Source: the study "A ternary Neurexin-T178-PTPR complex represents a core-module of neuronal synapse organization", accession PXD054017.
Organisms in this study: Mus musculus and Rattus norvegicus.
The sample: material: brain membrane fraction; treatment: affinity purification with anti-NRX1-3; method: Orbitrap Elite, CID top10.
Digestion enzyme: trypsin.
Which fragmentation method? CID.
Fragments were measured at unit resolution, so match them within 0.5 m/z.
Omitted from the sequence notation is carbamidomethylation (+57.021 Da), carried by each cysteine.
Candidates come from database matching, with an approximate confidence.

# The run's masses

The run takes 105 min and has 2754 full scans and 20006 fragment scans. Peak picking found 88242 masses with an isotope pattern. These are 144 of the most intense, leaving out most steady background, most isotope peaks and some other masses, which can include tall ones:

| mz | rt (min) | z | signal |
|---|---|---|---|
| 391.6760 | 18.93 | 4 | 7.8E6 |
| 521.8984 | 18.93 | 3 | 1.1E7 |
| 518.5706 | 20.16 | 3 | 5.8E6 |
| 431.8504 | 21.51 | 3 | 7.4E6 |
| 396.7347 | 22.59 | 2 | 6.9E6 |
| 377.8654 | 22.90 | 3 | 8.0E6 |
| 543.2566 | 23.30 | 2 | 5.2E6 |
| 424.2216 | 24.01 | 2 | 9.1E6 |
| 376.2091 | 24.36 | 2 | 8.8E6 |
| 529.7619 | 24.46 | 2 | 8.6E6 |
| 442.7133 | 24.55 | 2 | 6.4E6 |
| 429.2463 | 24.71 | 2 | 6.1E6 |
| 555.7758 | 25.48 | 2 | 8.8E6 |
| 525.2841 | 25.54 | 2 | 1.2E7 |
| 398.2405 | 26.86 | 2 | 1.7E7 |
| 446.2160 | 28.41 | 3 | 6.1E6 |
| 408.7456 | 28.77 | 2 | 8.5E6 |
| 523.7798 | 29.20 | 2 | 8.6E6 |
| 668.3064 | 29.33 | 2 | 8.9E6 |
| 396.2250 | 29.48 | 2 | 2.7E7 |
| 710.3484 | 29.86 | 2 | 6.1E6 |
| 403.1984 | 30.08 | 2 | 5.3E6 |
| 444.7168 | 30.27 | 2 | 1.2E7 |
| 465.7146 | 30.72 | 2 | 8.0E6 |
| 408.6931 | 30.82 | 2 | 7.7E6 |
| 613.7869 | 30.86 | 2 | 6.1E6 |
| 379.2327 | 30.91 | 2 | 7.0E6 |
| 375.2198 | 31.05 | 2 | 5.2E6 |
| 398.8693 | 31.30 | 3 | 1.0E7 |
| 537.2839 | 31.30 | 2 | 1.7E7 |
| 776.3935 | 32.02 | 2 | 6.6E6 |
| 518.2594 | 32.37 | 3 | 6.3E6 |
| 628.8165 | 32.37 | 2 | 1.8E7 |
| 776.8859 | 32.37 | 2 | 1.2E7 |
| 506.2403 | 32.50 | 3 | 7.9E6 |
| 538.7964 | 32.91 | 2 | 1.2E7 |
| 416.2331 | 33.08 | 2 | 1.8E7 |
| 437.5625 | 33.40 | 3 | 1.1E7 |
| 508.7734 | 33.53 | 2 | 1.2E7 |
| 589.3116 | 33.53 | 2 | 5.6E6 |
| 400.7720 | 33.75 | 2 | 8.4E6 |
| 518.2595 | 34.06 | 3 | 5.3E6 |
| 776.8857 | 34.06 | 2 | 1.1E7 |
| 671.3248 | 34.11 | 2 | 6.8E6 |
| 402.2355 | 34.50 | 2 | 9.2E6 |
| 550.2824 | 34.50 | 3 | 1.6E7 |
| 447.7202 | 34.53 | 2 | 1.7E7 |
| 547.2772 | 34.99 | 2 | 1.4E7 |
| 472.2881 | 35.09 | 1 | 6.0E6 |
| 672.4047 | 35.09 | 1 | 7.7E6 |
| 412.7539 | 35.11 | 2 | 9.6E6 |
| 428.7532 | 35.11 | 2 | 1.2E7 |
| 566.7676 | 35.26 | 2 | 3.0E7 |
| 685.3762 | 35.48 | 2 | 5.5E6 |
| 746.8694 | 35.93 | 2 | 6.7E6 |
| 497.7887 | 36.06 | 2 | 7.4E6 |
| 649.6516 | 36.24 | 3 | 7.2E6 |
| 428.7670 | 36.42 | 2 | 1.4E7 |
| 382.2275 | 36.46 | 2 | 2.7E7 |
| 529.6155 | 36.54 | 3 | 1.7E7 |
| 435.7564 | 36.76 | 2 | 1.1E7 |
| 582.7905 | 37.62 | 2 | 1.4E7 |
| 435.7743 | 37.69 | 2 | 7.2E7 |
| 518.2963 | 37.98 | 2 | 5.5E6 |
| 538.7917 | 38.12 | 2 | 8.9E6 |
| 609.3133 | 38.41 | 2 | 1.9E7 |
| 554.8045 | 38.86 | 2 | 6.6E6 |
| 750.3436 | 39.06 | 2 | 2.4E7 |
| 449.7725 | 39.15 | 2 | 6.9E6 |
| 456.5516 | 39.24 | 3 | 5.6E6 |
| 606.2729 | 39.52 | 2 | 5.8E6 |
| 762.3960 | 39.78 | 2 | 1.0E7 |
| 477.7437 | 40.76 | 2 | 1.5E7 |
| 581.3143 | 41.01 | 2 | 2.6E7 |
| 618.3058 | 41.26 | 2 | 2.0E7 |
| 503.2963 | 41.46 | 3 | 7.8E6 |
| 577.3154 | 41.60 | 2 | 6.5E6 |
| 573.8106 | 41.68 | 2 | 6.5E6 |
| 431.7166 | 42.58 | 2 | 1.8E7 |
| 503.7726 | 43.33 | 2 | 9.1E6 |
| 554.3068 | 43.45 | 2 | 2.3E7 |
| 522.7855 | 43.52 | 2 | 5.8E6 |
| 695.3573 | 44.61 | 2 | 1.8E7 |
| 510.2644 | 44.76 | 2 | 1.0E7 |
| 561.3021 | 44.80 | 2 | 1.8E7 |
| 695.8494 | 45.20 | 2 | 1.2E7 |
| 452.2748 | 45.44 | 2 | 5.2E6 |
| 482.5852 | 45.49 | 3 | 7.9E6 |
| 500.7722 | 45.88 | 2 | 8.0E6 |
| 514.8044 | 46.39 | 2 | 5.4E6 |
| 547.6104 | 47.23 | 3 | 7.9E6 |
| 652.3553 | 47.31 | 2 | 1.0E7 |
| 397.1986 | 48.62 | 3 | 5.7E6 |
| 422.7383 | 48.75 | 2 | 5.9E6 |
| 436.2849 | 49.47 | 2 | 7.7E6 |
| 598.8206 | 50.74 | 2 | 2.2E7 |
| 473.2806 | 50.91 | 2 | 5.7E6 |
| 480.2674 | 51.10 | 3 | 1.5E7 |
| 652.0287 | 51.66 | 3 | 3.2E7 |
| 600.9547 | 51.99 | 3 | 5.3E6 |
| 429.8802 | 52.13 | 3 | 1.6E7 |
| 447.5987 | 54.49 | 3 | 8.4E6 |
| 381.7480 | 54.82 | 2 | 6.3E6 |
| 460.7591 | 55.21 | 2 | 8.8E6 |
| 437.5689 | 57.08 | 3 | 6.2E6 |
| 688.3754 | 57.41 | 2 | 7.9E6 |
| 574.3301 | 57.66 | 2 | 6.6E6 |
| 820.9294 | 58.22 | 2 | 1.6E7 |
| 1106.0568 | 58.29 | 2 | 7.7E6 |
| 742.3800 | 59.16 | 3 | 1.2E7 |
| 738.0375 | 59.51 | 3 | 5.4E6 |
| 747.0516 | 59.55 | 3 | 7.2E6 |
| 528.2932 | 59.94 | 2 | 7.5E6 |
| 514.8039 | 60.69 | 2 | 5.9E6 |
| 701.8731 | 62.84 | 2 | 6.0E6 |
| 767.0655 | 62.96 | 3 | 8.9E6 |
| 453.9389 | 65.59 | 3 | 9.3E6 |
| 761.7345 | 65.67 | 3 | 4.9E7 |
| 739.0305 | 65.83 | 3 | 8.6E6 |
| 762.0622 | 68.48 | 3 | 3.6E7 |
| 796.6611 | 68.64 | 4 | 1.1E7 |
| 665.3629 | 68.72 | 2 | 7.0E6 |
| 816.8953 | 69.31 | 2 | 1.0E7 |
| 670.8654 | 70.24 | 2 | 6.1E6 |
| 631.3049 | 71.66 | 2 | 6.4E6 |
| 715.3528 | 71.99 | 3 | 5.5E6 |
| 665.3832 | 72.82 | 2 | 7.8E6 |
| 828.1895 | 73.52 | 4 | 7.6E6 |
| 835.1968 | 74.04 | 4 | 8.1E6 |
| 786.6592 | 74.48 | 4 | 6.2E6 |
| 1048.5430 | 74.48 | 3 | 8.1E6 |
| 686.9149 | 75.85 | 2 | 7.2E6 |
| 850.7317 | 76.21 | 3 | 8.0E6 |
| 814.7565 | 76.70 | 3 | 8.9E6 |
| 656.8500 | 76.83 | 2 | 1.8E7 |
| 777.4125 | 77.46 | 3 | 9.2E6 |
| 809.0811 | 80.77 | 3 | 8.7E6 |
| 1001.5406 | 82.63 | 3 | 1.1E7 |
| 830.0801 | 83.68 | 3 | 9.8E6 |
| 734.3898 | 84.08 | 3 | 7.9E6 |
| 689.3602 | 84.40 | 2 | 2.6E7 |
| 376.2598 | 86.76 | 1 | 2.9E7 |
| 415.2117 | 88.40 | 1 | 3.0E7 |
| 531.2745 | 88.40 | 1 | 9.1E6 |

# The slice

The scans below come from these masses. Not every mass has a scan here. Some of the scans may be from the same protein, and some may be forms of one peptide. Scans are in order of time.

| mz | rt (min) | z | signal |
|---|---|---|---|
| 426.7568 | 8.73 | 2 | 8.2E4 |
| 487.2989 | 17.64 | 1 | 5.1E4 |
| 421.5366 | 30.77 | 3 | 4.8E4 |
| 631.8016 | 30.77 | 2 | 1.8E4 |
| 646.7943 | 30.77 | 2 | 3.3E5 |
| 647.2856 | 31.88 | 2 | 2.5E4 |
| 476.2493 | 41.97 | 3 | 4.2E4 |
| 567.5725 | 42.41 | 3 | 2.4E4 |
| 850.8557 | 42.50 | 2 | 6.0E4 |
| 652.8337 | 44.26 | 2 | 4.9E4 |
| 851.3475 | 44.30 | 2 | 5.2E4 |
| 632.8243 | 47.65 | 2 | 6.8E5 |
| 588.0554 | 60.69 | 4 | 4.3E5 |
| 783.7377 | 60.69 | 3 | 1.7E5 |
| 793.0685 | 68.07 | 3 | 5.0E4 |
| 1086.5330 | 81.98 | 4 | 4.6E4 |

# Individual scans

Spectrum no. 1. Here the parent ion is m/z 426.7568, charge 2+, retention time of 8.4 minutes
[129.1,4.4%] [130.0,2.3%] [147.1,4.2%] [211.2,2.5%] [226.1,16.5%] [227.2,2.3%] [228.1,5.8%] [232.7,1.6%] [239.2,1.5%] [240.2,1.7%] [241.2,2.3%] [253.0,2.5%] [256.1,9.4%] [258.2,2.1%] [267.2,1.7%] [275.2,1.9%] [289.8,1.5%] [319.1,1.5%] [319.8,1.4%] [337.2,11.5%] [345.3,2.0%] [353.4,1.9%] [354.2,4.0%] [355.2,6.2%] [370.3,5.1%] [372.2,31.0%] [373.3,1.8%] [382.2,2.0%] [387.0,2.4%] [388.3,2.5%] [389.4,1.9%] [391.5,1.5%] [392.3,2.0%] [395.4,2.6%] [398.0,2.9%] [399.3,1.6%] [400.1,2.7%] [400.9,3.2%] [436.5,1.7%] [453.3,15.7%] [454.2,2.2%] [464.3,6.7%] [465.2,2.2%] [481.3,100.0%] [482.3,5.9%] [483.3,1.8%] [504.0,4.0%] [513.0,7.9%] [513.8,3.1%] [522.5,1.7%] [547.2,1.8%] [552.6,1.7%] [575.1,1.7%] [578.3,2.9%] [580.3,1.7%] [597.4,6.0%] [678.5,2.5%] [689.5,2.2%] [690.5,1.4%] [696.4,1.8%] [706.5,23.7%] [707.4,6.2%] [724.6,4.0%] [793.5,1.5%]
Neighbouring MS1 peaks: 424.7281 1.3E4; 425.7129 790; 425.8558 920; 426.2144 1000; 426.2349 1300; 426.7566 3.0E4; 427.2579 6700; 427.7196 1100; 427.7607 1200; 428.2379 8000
Identified fragments: {"y1": 147.1, "a2": 228.1, "b2": 256.1, "y2-17": 258.2, "y3-18": 354.2, "y3-17": 355.2, "y3": 372.2, "y3 M+1": 373.3, "a4": 453.3, "b4-17": 464.3, "b4-17 M+1": 465.2, "b4": 481.3, "b5": 578.3, "y5": 597.4, "b6-17": 689.5, "b6": 706.5, "b6 M+1": 707.4}
Best candidate: RVPQPQK [high]
Protein: Astrotactin-1 (Astn1, Q61137)

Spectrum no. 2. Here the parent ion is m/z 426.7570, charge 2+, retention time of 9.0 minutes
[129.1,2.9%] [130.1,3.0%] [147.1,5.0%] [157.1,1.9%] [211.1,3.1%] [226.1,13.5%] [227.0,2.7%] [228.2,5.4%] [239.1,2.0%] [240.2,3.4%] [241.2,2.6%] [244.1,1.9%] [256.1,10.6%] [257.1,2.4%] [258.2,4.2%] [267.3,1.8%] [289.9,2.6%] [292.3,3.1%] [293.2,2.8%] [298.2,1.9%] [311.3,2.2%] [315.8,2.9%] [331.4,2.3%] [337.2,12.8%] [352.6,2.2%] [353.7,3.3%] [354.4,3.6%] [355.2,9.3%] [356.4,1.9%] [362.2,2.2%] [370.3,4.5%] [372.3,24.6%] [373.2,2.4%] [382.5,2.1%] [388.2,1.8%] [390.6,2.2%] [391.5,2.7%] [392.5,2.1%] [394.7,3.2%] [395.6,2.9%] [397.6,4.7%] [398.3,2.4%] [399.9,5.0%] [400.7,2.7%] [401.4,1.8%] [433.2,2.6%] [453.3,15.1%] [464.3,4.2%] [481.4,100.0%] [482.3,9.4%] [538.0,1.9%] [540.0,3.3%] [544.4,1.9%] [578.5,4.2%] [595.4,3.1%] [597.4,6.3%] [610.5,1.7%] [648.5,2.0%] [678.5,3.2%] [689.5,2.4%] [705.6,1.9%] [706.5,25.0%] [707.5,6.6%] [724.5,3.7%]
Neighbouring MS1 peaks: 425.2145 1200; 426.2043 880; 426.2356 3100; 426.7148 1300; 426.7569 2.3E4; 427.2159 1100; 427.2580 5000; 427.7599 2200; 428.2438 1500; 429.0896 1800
The same precursor as scan 1. Recurring here: scan 1's b2, b4, b5, b6, y1, y3 and y5.
Identified fragments: {"y1": 147.1, "a2": 228.2, "b2-17": 239.1, "b2": 256.1, "y2-17": 258.2, "y3-17": 355.2, "y3-17 M+1": 356.4, "y3": 372.3, "y3 M+1": 373.2, "a4": 453.3, "b4-17": 464.3, "b4": 481.4, "b4 M+1": 482.3, "b5": 578.5, "y5": 597.4, "b6-17": 689.5, "b6": 706.5, "b6 M+1": 707.5}
Best candidate: RVPQPQK [fairly high]
Protein: Astrotactin-1 (Astn1, Q61137)

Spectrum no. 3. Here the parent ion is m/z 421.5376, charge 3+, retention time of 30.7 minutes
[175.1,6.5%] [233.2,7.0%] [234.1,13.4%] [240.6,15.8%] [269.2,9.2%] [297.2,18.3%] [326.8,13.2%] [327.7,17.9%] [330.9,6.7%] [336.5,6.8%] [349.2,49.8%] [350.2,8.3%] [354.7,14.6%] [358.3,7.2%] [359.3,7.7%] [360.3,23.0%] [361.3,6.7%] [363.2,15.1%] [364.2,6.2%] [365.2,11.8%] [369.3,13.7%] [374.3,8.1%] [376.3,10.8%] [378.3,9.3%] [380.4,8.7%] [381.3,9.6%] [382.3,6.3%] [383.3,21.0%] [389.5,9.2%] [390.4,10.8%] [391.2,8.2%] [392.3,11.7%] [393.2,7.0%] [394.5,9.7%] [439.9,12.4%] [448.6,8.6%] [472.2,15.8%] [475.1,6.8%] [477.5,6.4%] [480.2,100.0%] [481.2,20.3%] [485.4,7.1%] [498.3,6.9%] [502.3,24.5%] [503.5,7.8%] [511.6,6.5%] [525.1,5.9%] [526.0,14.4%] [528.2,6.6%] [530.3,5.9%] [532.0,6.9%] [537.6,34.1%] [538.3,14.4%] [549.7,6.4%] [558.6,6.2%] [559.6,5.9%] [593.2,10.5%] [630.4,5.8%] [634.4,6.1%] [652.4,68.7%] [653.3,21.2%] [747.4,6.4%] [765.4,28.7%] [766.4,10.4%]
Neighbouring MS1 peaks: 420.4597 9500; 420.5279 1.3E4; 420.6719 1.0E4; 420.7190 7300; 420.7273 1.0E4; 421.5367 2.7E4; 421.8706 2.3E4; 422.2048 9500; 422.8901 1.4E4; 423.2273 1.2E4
Identified fragments: {"y2": 234.1, "y4(2+)": 240.6, "b5-18(2+)": 269.2, "y5(2+)": 297.2, "b6-18(2+)": 326.8, "y3": 349.2, "y3 M+1": 350.2, "y6(2+)": 354.7, "b7-18(2+)": 383.3, "b7(2+)": 392.3, "y4": 480.2, "y4 M+1": 481.2, "y9(2+)": 532.0, "y5": 593.2, "b6-18": 652.4, "b6-18 M+1": 653.3}
Best candidate: EAKPEDLMDSK [fairly high]
Protein: Vesicle-associated membrane protein-associated protein B (Vapb, Q9QY76)

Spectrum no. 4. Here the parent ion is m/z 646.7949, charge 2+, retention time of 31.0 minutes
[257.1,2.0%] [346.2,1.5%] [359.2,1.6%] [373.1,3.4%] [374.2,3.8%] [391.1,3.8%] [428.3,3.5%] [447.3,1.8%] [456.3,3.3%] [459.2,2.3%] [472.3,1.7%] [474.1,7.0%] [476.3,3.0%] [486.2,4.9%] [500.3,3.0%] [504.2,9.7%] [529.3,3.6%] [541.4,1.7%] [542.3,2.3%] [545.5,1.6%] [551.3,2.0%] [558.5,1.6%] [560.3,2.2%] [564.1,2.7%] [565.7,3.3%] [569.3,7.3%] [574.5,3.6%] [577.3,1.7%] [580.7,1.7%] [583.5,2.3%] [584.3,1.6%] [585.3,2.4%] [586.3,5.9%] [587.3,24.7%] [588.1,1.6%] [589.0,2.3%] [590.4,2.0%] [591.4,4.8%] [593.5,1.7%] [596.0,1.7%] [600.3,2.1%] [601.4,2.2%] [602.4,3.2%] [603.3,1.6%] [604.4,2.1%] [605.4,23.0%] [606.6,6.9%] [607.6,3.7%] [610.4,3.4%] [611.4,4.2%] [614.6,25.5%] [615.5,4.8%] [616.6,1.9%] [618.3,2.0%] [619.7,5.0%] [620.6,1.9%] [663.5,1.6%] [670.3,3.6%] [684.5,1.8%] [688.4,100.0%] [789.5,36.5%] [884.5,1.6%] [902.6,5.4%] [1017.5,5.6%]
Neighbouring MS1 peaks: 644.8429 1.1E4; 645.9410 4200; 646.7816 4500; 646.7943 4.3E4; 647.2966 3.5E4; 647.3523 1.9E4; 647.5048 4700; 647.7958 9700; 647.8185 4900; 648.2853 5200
Identified fragments: {"b4-18": 373.1, "b4": 391.1, "a5": 476.3, "b5-18": 486.2, "b5": 504.2, "b6-18": 587.3, "y6": 591.4, "b6": 605.4, "y7-18": 670.3, "y7": 688.4, "y8": 789.5, "y9": 902.6, "y10": 1017.5}
Best candidate: SGMDLTPGSDNAK [high]
Protein: Astrotactin-1 (Astn1, Q61137)

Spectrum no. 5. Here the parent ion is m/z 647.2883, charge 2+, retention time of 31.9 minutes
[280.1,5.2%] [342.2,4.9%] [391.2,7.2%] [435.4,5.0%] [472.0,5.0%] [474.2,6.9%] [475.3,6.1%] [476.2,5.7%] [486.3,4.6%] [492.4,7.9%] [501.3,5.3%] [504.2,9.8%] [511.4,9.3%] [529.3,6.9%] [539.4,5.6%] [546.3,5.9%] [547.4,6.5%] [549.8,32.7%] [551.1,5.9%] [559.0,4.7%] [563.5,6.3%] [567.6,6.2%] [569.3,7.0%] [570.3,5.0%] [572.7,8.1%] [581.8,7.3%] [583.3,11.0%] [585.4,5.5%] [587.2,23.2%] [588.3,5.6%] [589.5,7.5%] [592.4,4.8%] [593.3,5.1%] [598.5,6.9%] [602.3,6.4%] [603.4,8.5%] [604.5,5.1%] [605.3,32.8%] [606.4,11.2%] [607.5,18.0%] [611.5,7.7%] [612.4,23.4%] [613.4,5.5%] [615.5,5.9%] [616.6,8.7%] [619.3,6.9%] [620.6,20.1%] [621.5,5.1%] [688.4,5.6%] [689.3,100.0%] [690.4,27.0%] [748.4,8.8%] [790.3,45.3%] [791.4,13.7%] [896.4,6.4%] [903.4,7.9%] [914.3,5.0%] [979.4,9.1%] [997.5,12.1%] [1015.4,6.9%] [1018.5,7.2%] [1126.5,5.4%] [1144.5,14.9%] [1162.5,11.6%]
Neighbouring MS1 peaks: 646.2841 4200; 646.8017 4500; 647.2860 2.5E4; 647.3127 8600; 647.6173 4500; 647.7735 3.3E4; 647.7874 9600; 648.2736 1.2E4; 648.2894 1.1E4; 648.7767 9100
Against scan 4, the neutral mass is about 0.99 Da heavier. Shared peaks include scan 4's b4, b5 and b6.
Identified fragments: {"b4": 391.2, "b5-18": 486.3, "b5": 504.2, "b6-18": 587.2, "b6-18 M+1": 588.3, "b6": 605.3, "b6 M+1": 606.4, "y7": 689.3, "y7 M+1": 690.4, "y8": 790.3, "y8 M+1": 791.4, "y9": 903.4, "y10": 1018.5}
Best candidate: SGMDLTPGSDN[Deamidated]AK [fairly high]
Protein: Astrotactin-1 (Astn1, Q61137)

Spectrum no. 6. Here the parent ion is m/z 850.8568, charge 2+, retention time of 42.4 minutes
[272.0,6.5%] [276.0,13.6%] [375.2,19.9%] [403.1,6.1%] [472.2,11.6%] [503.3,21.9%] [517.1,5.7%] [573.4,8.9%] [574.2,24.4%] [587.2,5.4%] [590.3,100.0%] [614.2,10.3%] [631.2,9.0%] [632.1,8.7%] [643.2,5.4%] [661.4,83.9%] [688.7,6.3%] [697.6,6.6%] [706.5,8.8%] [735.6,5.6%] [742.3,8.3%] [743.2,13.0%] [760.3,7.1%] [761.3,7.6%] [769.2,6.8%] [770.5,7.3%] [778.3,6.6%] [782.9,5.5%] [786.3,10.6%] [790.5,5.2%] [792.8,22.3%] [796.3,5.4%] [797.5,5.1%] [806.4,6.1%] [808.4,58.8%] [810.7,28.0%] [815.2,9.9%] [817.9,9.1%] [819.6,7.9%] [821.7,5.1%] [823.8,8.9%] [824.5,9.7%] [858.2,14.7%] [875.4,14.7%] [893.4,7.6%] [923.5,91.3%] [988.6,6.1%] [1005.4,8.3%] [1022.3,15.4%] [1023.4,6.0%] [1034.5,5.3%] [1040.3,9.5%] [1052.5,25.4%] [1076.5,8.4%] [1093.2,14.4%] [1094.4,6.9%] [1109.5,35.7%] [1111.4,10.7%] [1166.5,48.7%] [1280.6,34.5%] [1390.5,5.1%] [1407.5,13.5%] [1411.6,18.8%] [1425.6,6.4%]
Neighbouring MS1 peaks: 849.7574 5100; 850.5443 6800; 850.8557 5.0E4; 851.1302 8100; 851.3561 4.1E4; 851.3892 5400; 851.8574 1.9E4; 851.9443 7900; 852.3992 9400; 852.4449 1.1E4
Identified fragments: {"b2-18": 272.0, "y2": 276.0, "y3": 375.2, "b3-18": 403.1, "y4": 503.3, "b4-18": 517.1, "b5-18": 574.2, "y5": 590.3, "b6-18": 631.2, "y6": 661.4, "y13(2+)": 706.5, "b7-18": 760.3, "b7-17": 761.3, "b7": 778.3, "y14(2+)": 786.3, "y7-18": 790.5, "y7": 808.4, "b8": 893.4, "y8": 923.5, "b9-18": 1022.3, "y9-18": 1034.5, "b9": 1040.3, "y9": 1052.5, "y10": 1109.5, "b10": 1111.4, "y11": 1166.5, "y12": 1280.6, "b13-18": 1407.5, "y13": 1411.6, "b13": 1425.6}
Best candidate: ECMNGGEDFASQVTR [high]
Protein: Astrotactin-1 (Astn1, Q61137)

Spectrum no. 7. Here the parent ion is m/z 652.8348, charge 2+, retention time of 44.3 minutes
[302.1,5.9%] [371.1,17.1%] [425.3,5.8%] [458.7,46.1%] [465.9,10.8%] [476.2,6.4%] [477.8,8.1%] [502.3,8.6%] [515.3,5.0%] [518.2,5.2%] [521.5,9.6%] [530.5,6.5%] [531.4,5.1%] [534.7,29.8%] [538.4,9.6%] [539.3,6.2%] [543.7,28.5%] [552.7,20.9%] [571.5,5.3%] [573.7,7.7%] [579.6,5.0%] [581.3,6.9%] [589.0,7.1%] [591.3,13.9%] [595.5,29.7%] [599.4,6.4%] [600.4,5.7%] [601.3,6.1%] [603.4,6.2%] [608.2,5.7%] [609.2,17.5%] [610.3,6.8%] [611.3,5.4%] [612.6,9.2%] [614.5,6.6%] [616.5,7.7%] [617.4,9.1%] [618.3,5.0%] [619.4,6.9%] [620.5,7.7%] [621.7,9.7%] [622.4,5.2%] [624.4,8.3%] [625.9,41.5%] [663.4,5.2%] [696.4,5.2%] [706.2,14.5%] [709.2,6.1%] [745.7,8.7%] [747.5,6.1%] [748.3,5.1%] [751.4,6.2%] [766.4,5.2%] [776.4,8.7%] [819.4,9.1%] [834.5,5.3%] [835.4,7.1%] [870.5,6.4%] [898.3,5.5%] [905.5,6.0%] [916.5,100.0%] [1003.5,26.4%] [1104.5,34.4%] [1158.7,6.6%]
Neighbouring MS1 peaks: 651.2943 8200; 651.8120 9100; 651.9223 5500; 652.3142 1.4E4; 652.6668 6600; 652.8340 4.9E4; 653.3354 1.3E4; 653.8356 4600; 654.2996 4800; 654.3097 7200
Identified fragments: {"b3": 302.1, "b4-18": 371.1, "y8(2+)": 458.7, "y4": 476.2, "y9(2+)": 502.3, "y10-18(2+)": 543.7, "y10(2+)": 552.7, "b6-18": 581.3, "y5": 591.3, "b6": 599.4, "y11(2+)": 609.2, "b7-18": 696.4, "y6": 706.2, "y7": 819.4, "y8-18": 898.3, "y8": 916.5, "y9": 1003.5, "y10": 1104.5, "b11": 1158.7}
Best candidate: SLTSPLDDTEVK [high]
Protein: Vesicle-associated membrane protein-associated protein B (Vapb, Q9QY76)

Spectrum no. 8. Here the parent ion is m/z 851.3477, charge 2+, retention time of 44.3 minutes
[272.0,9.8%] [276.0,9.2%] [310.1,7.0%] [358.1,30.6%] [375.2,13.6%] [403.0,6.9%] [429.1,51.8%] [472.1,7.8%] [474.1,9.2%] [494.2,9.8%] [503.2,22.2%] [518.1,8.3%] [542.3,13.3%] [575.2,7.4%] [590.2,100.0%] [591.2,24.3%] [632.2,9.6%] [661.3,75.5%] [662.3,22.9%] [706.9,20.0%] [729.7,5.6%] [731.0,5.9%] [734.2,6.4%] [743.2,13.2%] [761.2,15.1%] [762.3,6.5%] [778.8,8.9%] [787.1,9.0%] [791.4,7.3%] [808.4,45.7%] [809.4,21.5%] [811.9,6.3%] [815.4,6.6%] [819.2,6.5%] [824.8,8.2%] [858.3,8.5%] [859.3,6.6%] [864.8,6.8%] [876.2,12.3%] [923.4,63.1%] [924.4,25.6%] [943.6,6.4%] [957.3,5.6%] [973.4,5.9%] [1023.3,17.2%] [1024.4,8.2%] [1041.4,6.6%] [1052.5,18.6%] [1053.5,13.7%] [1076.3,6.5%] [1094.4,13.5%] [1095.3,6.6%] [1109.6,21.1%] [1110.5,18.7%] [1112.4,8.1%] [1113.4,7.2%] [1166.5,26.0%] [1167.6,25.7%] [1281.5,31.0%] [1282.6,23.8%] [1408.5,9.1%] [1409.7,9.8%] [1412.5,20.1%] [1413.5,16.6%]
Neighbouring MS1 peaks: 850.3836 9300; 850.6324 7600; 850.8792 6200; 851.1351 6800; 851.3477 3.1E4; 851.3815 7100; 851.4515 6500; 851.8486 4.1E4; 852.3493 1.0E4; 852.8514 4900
Against scan 6, this peptide measures about 0.98 Da heavier. Shared peaks include scan 6's y5, y6, y7, y8, y9, y10, y11 and y13(2+).
Identified fragments: {"b2-18": 272.0, "y2": 276.0, "y3-17": 358.1, "y3": 375.2, "b3-18": 403.0, "y4": 503.2, "b4-18": 518.1, "b5-18": 575.2, "y5": 590.2, "y5 M+1": 591.2, "b6-18": 632.2, "y6": 661.3, "y6 M+1": 662.3, "y13(2+)": 706.9, "b7-18": 761.2, "b7-18 M+1": 762.3, "y7-17": 791.4, "y7": 808.4, "y7 M+1": 809.4, "b8-18": 876.2, "y8": 923.4, "y8 M+1": 924.4, "b9-18": 1023.3, "b9-18 M+1": 1024.4, "b9": 1041.4, "y9": 1052.5, "y9 M+1": 1053.5, "y10": 1109.6, "y10 M+1": 1110.5, "b10": 1112.4, "b10 M+1": 1113.4, "y11": 1166.5, "y12": 1281.5, "y12 M+1": 1282.6, "b13-18": 1408.5, "b13-18 M+1": 1409.7, "y13": 1412.5, "y13 M+1": 1413.5}
Best candidate: ECMN[Deamidated]GGEDFASQVTR [fairly high]
Protein: Astrotactin-1 (Astn1, Q61137)

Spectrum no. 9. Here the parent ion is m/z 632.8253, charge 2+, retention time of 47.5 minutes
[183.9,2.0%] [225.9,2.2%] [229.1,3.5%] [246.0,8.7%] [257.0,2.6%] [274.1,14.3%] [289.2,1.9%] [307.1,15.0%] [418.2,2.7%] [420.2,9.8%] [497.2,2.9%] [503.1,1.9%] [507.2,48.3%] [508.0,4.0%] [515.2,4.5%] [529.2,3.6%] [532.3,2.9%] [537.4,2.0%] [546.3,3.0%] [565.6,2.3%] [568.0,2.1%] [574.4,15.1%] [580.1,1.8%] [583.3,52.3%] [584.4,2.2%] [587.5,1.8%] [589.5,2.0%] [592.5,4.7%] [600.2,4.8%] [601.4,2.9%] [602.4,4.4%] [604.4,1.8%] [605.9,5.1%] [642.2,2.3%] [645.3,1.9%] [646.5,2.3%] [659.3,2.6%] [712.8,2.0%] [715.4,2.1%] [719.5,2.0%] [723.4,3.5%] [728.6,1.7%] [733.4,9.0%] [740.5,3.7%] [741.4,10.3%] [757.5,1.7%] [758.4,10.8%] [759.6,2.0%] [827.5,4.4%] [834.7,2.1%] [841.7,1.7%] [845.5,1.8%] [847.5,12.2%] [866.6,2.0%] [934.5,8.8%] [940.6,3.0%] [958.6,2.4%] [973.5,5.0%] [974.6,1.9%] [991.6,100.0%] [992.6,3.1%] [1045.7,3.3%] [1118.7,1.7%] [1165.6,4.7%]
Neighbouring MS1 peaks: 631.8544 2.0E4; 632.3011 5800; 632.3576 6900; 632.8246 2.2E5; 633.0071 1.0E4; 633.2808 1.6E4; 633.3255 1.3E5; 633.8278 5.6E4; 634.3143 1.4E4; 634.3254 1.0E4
Identified fragments: {"a2": 246.0, "b2-17": 257.0, "b2": 274.1, "y4": 420.2, "y5": 507.2, "b5-17": 583.3, "b5-17 M+1": 584.4, "b5": 600.2, "b7-18": 740.5, "b7-17": 741.4, "b7": 758.4, "b7 M+1": 759.6, "b8-18": 827.5, "y9": 934.5, "y10-18": 973.5, "y10-18 M+1": 974.6, "y10": 991.6, "y10 M+1": 992.6}
Best candidate: WSGLRASSASSR [low]
Protein: Platelet-derived growth factor subunit A (Pdgfa, A0ABK0LYF3, Rattus norvegicus), if the peptide is right

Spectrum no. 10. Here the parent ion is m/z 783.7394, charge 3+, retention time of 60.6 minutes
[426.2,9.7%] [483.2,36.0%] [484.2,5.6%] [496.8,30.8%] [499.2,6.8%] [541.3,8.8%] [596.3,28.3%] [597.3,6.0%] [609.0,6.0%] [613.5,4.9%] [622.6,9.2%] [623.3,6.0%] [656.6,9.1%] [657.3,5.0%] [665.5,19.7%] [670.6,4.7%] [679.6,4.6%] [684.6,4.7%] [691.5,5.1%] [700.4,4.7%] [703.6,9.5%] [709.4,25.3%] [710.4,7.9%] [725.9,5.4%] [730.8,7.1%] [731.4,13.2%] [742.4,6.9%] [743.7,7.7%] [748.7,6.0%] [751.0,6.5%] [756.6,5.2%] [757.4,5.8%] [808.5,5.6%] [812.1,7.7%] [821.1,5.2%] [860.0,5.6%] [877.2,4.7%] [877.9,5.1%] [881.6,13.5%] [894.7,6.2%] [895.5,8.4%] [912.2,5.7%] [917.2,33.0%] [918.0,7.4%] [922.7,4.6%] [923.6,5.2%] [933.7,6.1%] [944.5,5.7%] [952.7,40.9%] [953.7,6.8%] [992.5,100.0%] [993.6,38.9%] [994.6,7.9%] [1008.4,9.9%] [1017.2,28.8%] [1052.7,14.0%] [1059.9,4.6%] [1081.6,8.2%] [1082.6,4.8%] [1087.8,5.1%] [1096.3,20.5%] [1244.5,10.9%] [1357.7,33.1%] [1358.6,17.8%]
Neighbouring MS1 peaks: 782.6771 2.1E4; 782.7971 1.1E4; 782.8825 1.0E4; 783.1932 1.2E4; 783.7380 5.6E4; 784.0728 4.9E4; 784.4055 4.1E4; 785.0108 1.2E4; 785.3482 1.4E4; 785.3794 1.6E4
Identified fragments: {"y4": 426.2, "y5": 483.2, "y5 M+1": 484.2, "y10(2+)": 496.8, "b6-18": 499.2, "b11(2+)": 541.3, "y6": 596.3, "y6 M+1": 597.3, "b12(2+)": 622.6, "y7-18": 691.5, "y13(2+)": 703.6, "y7": 709.4, "y7 M+1": 710.4, "y21(3+)": 731.4, "y8": 808.5, "y16(2+)": 881.6, "y9": 895.5, "y17(2+)": 917.2, "b10": 944.5, "y18(2+)": 952.7, "y10": 992.5, "y10 M+1": 993.6, "y19(2+)": 1017.2, "y20(2+)": 1052.7, "b11": 1081.6, "b11 M+1": 1082.6, "y21(2+)": 1096.3, "b12": 1244.5, "b13": 1357.7, "b13 M+1": 1358.6}
Best candidate: SASAEAANEIHYIPSVLIGGHGR [high]
Protein: Astrotactin-1 (Astn1, Q61137)

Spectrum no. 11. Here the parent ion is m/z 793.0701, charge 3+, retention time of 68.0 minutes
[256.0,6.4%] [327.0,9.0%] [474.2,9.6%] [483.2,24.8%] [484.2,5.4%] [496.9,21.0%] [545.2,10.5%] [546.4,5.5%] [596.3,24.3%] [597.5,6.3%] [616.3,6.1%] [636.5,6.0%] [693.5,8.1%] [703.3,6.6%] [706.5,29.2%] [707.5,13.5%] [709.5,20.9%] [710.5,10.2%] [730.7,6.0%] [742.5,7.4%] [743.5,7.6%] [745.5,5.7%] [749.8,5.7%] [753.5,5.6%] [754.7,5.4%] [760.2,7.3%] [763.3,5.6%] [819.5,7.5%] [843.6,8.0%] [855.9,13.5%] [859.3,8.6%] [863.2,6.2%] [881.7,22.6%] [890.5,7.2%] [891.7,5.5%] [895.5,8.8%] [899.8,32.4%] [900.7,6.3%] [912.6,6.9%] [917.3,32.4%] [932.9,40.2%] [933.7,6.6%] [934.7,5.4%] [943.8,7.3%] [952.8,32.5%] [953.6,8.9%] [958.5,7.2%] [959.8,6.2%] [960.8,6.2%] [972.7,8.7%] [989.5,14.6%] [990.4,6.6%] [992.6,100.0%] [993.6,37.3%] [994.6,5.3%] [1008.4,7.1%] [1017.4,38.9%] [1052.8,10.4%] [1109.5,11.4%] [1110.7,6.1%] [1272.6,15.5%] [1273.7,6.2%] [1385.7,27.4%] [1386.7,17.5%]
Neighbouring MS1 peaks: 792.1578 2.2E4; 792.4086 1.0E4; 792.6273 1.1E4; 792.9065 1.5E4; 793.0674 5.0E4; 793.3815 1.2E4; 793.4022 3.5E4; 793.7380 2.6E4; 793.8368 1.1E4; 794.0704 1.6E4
Compared with scan 10, this peptide measures about 27.99 Da heavier. Recurring here: that scan's y9, y10, y10(2+), y16(2+), y17(2+), y18(2+), y19(2+) and y20(2+). Shifted by that mass: scan 10's b11 to 1109.5, b12 to 1272.6, b13 to 1385.7.
Identified fragments: {"b3-18": 256.0, "b5": 474.2, "y5": 483.2, "y5 M+1": 484.2, "y10(2+)": 496.9, "b6": 545.2, "y6": 596.3, "y6 M+1": 597.5, "b7": 616.3, "b13(2+)": 693.5, "y7": 709.5, "y7 M+1": 710.5, "y14(2+)": 760.2, "b9": 859.3, "y16(2+)": 881.7, "y9": 895.5, "y17(2+)": 917.3, "y18(2+)": 952.8, "y10": 992.6, "y10 M+1": 993.6, "y19(2+)": 1017.4, "y20(2+)": 1052.8, "b11": 1109.5, "b11 M+1": 1110.7, "b12": 1272.6, "b12 M+1": 1273.7, "b13": 1385.7, "b13 M+1": 1386.7}
Best candidate: [Formyl]-SASAEAANEIHYIPSVLIGGHGR [low] / SAS[Formyl]AEAANEIHYIPSVLIGGHGR [very low] / S[Formyl]ASAEAANEIHYIPSVLIGGHGR [very low]
The peaks do not settle the modification site.
Protein: Astrotactin-1 (Astn1, Q61137)

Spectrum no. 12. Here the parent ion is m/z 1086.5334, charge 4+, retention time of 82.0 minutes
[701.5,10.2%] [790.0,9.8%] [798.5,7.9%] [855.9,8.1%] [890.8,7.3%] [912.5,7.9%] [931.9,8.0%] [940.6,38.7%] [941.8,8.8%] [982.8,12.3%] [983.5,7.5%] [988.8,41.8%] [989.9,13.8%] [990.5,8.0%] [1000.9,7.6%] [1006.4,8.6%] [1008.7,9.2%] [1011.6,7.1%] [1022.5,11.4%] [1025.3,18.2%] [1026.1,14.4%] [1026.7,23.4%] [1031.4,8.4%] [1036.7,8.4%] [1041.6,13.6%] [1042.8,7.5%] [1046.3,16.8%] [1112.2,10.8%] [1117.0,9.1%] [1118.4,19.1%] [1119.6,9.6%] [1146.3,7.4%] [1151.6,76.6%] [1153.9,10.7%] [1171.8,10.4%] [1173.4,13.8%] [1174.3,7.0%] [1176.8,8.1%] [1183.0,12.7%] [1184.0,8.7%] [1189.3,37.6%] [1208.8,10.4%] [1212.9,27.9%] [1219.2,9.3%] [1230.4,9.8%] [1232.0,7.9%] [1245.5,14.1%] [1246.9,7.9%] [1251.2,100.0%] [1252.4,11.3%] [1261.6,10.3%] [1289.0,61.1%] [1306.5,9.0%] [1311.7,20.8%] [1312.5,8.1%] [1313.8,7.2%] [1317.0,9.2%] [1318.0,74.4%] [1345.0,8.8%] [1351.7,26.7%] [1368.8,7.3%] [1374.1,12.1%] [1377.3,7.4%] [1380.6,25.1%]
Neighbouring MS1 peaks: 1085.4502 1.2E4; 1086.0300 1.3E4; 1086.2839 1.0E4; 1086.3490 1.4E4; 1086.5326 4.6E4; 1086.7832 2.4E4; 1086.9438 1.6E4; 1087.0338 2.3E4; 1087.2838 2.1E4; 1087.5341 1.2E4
Identified fragments: {"y6": 701.5, "y14(2+)": 798.5, "y17(2+)": 940.6, "y26(3+)": 988.8, "b11 or y29(3+)": 1118.4, "y30(3+)": 1151.6, "y21(2+)": 1153.9, "y31(3+)": 1189.3, "b22(2+)": 1232.0, "y33(3+) or b23-18(2+)": 1251.2, "y34(3+)": 1289.0, "y35(3+)": 1318.0, "y37(3+)": 1380.6}
Best candidate: DSSTSLDAIVEFLNYHNEVDIVGNIQATSPCLHPTDLQK as its M+2 isotope [medium] / DSSTSLDAIVEFLNYHN[Deamidated]EVDIVGNIQATSPCLHPTDLQK as its M+1 isotope [very low] / DSSTSLDAIVEFLN[Deamidated]YHNEVDIVGNIQATSPCLHPTDLQK as its M+1 isotope [very low] / DSSTSLDAIVEFLNYHNEVDIVGN[Deamidated]IQATSPCLHPTDLQK as its M+1 isotope [very low]
The 1 Da shift has two readings: isotope or deamidation.
Protein: N-acylneuraminate cytidylyltransferase (Cmas, Q99KK2)

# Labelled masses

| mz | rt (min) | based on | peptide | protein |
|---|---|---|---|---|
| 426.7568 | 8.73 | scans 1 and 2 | RVPQPQK | Astn1 |
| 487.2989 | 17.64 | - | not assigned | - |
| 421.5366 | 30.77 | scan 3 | EAKPEDLMDSK | Vapb |
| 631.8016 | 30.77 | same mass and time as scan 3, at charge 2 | EAKPEDLMDSK | Vapb |
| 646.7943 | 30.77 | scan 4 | SGMDLTPGSDNAK | Astn1 |
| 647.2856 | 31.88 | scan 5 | SGMDLTPGSDN[Deamidated]AK | Astn1 |
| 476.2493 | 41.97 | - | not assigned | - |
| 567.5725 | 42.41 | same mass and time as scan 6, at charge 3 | ECMNGGEDFASQVTR | Astn1 |
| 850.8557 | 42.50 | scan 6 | ECMNGGEDFASQVTR | Astn1 |
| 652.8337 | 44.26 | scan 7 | SLTSPLDDTEVK | Vapb |
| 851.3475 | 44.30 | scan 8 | ECMN[Deamidated]GGEDFASQVTR | Astn1 |
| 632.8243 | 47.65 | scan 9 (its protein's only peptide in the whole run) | WSGLRASSASSR (uncertain) | Pdgfa, if the peptide is right (rests on one peptide) |
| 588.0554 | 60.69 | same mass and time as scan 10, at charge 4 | SASAEAANEIHYIPSVLIGGHGR | Astn1 |
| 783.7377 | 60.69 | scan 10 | SASAEAANEIHYIPSVLIGGHGR | Astn1 |
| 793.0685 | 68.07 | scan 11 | [Formyl]-SASAEAANEIHYIPSVLIGGHGR (site uncertain) | Astn1 |
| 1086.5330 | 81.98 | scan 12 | DSSTSLDAIVEFLNYHNEVDIVGNIQATSPCLHPTDLQK as its M+2 isotope (uncertain) | Cmas |

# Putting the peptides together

- Scans 1, 2, 4, 5, 6, 8, 10 and 11: 4 peptides of Astrotactin-1 (Astn1, Q61137). These scans cover residues 185-214, 256-270 and 282-294 of its 1302 residues.
- Scans 3 and 7: 2 peptides of Vesicle-associated membrane protein-associated protein B (Vapb, Q9QY76). These scans cover residues 108-118 and 156-167 of its 243 residues.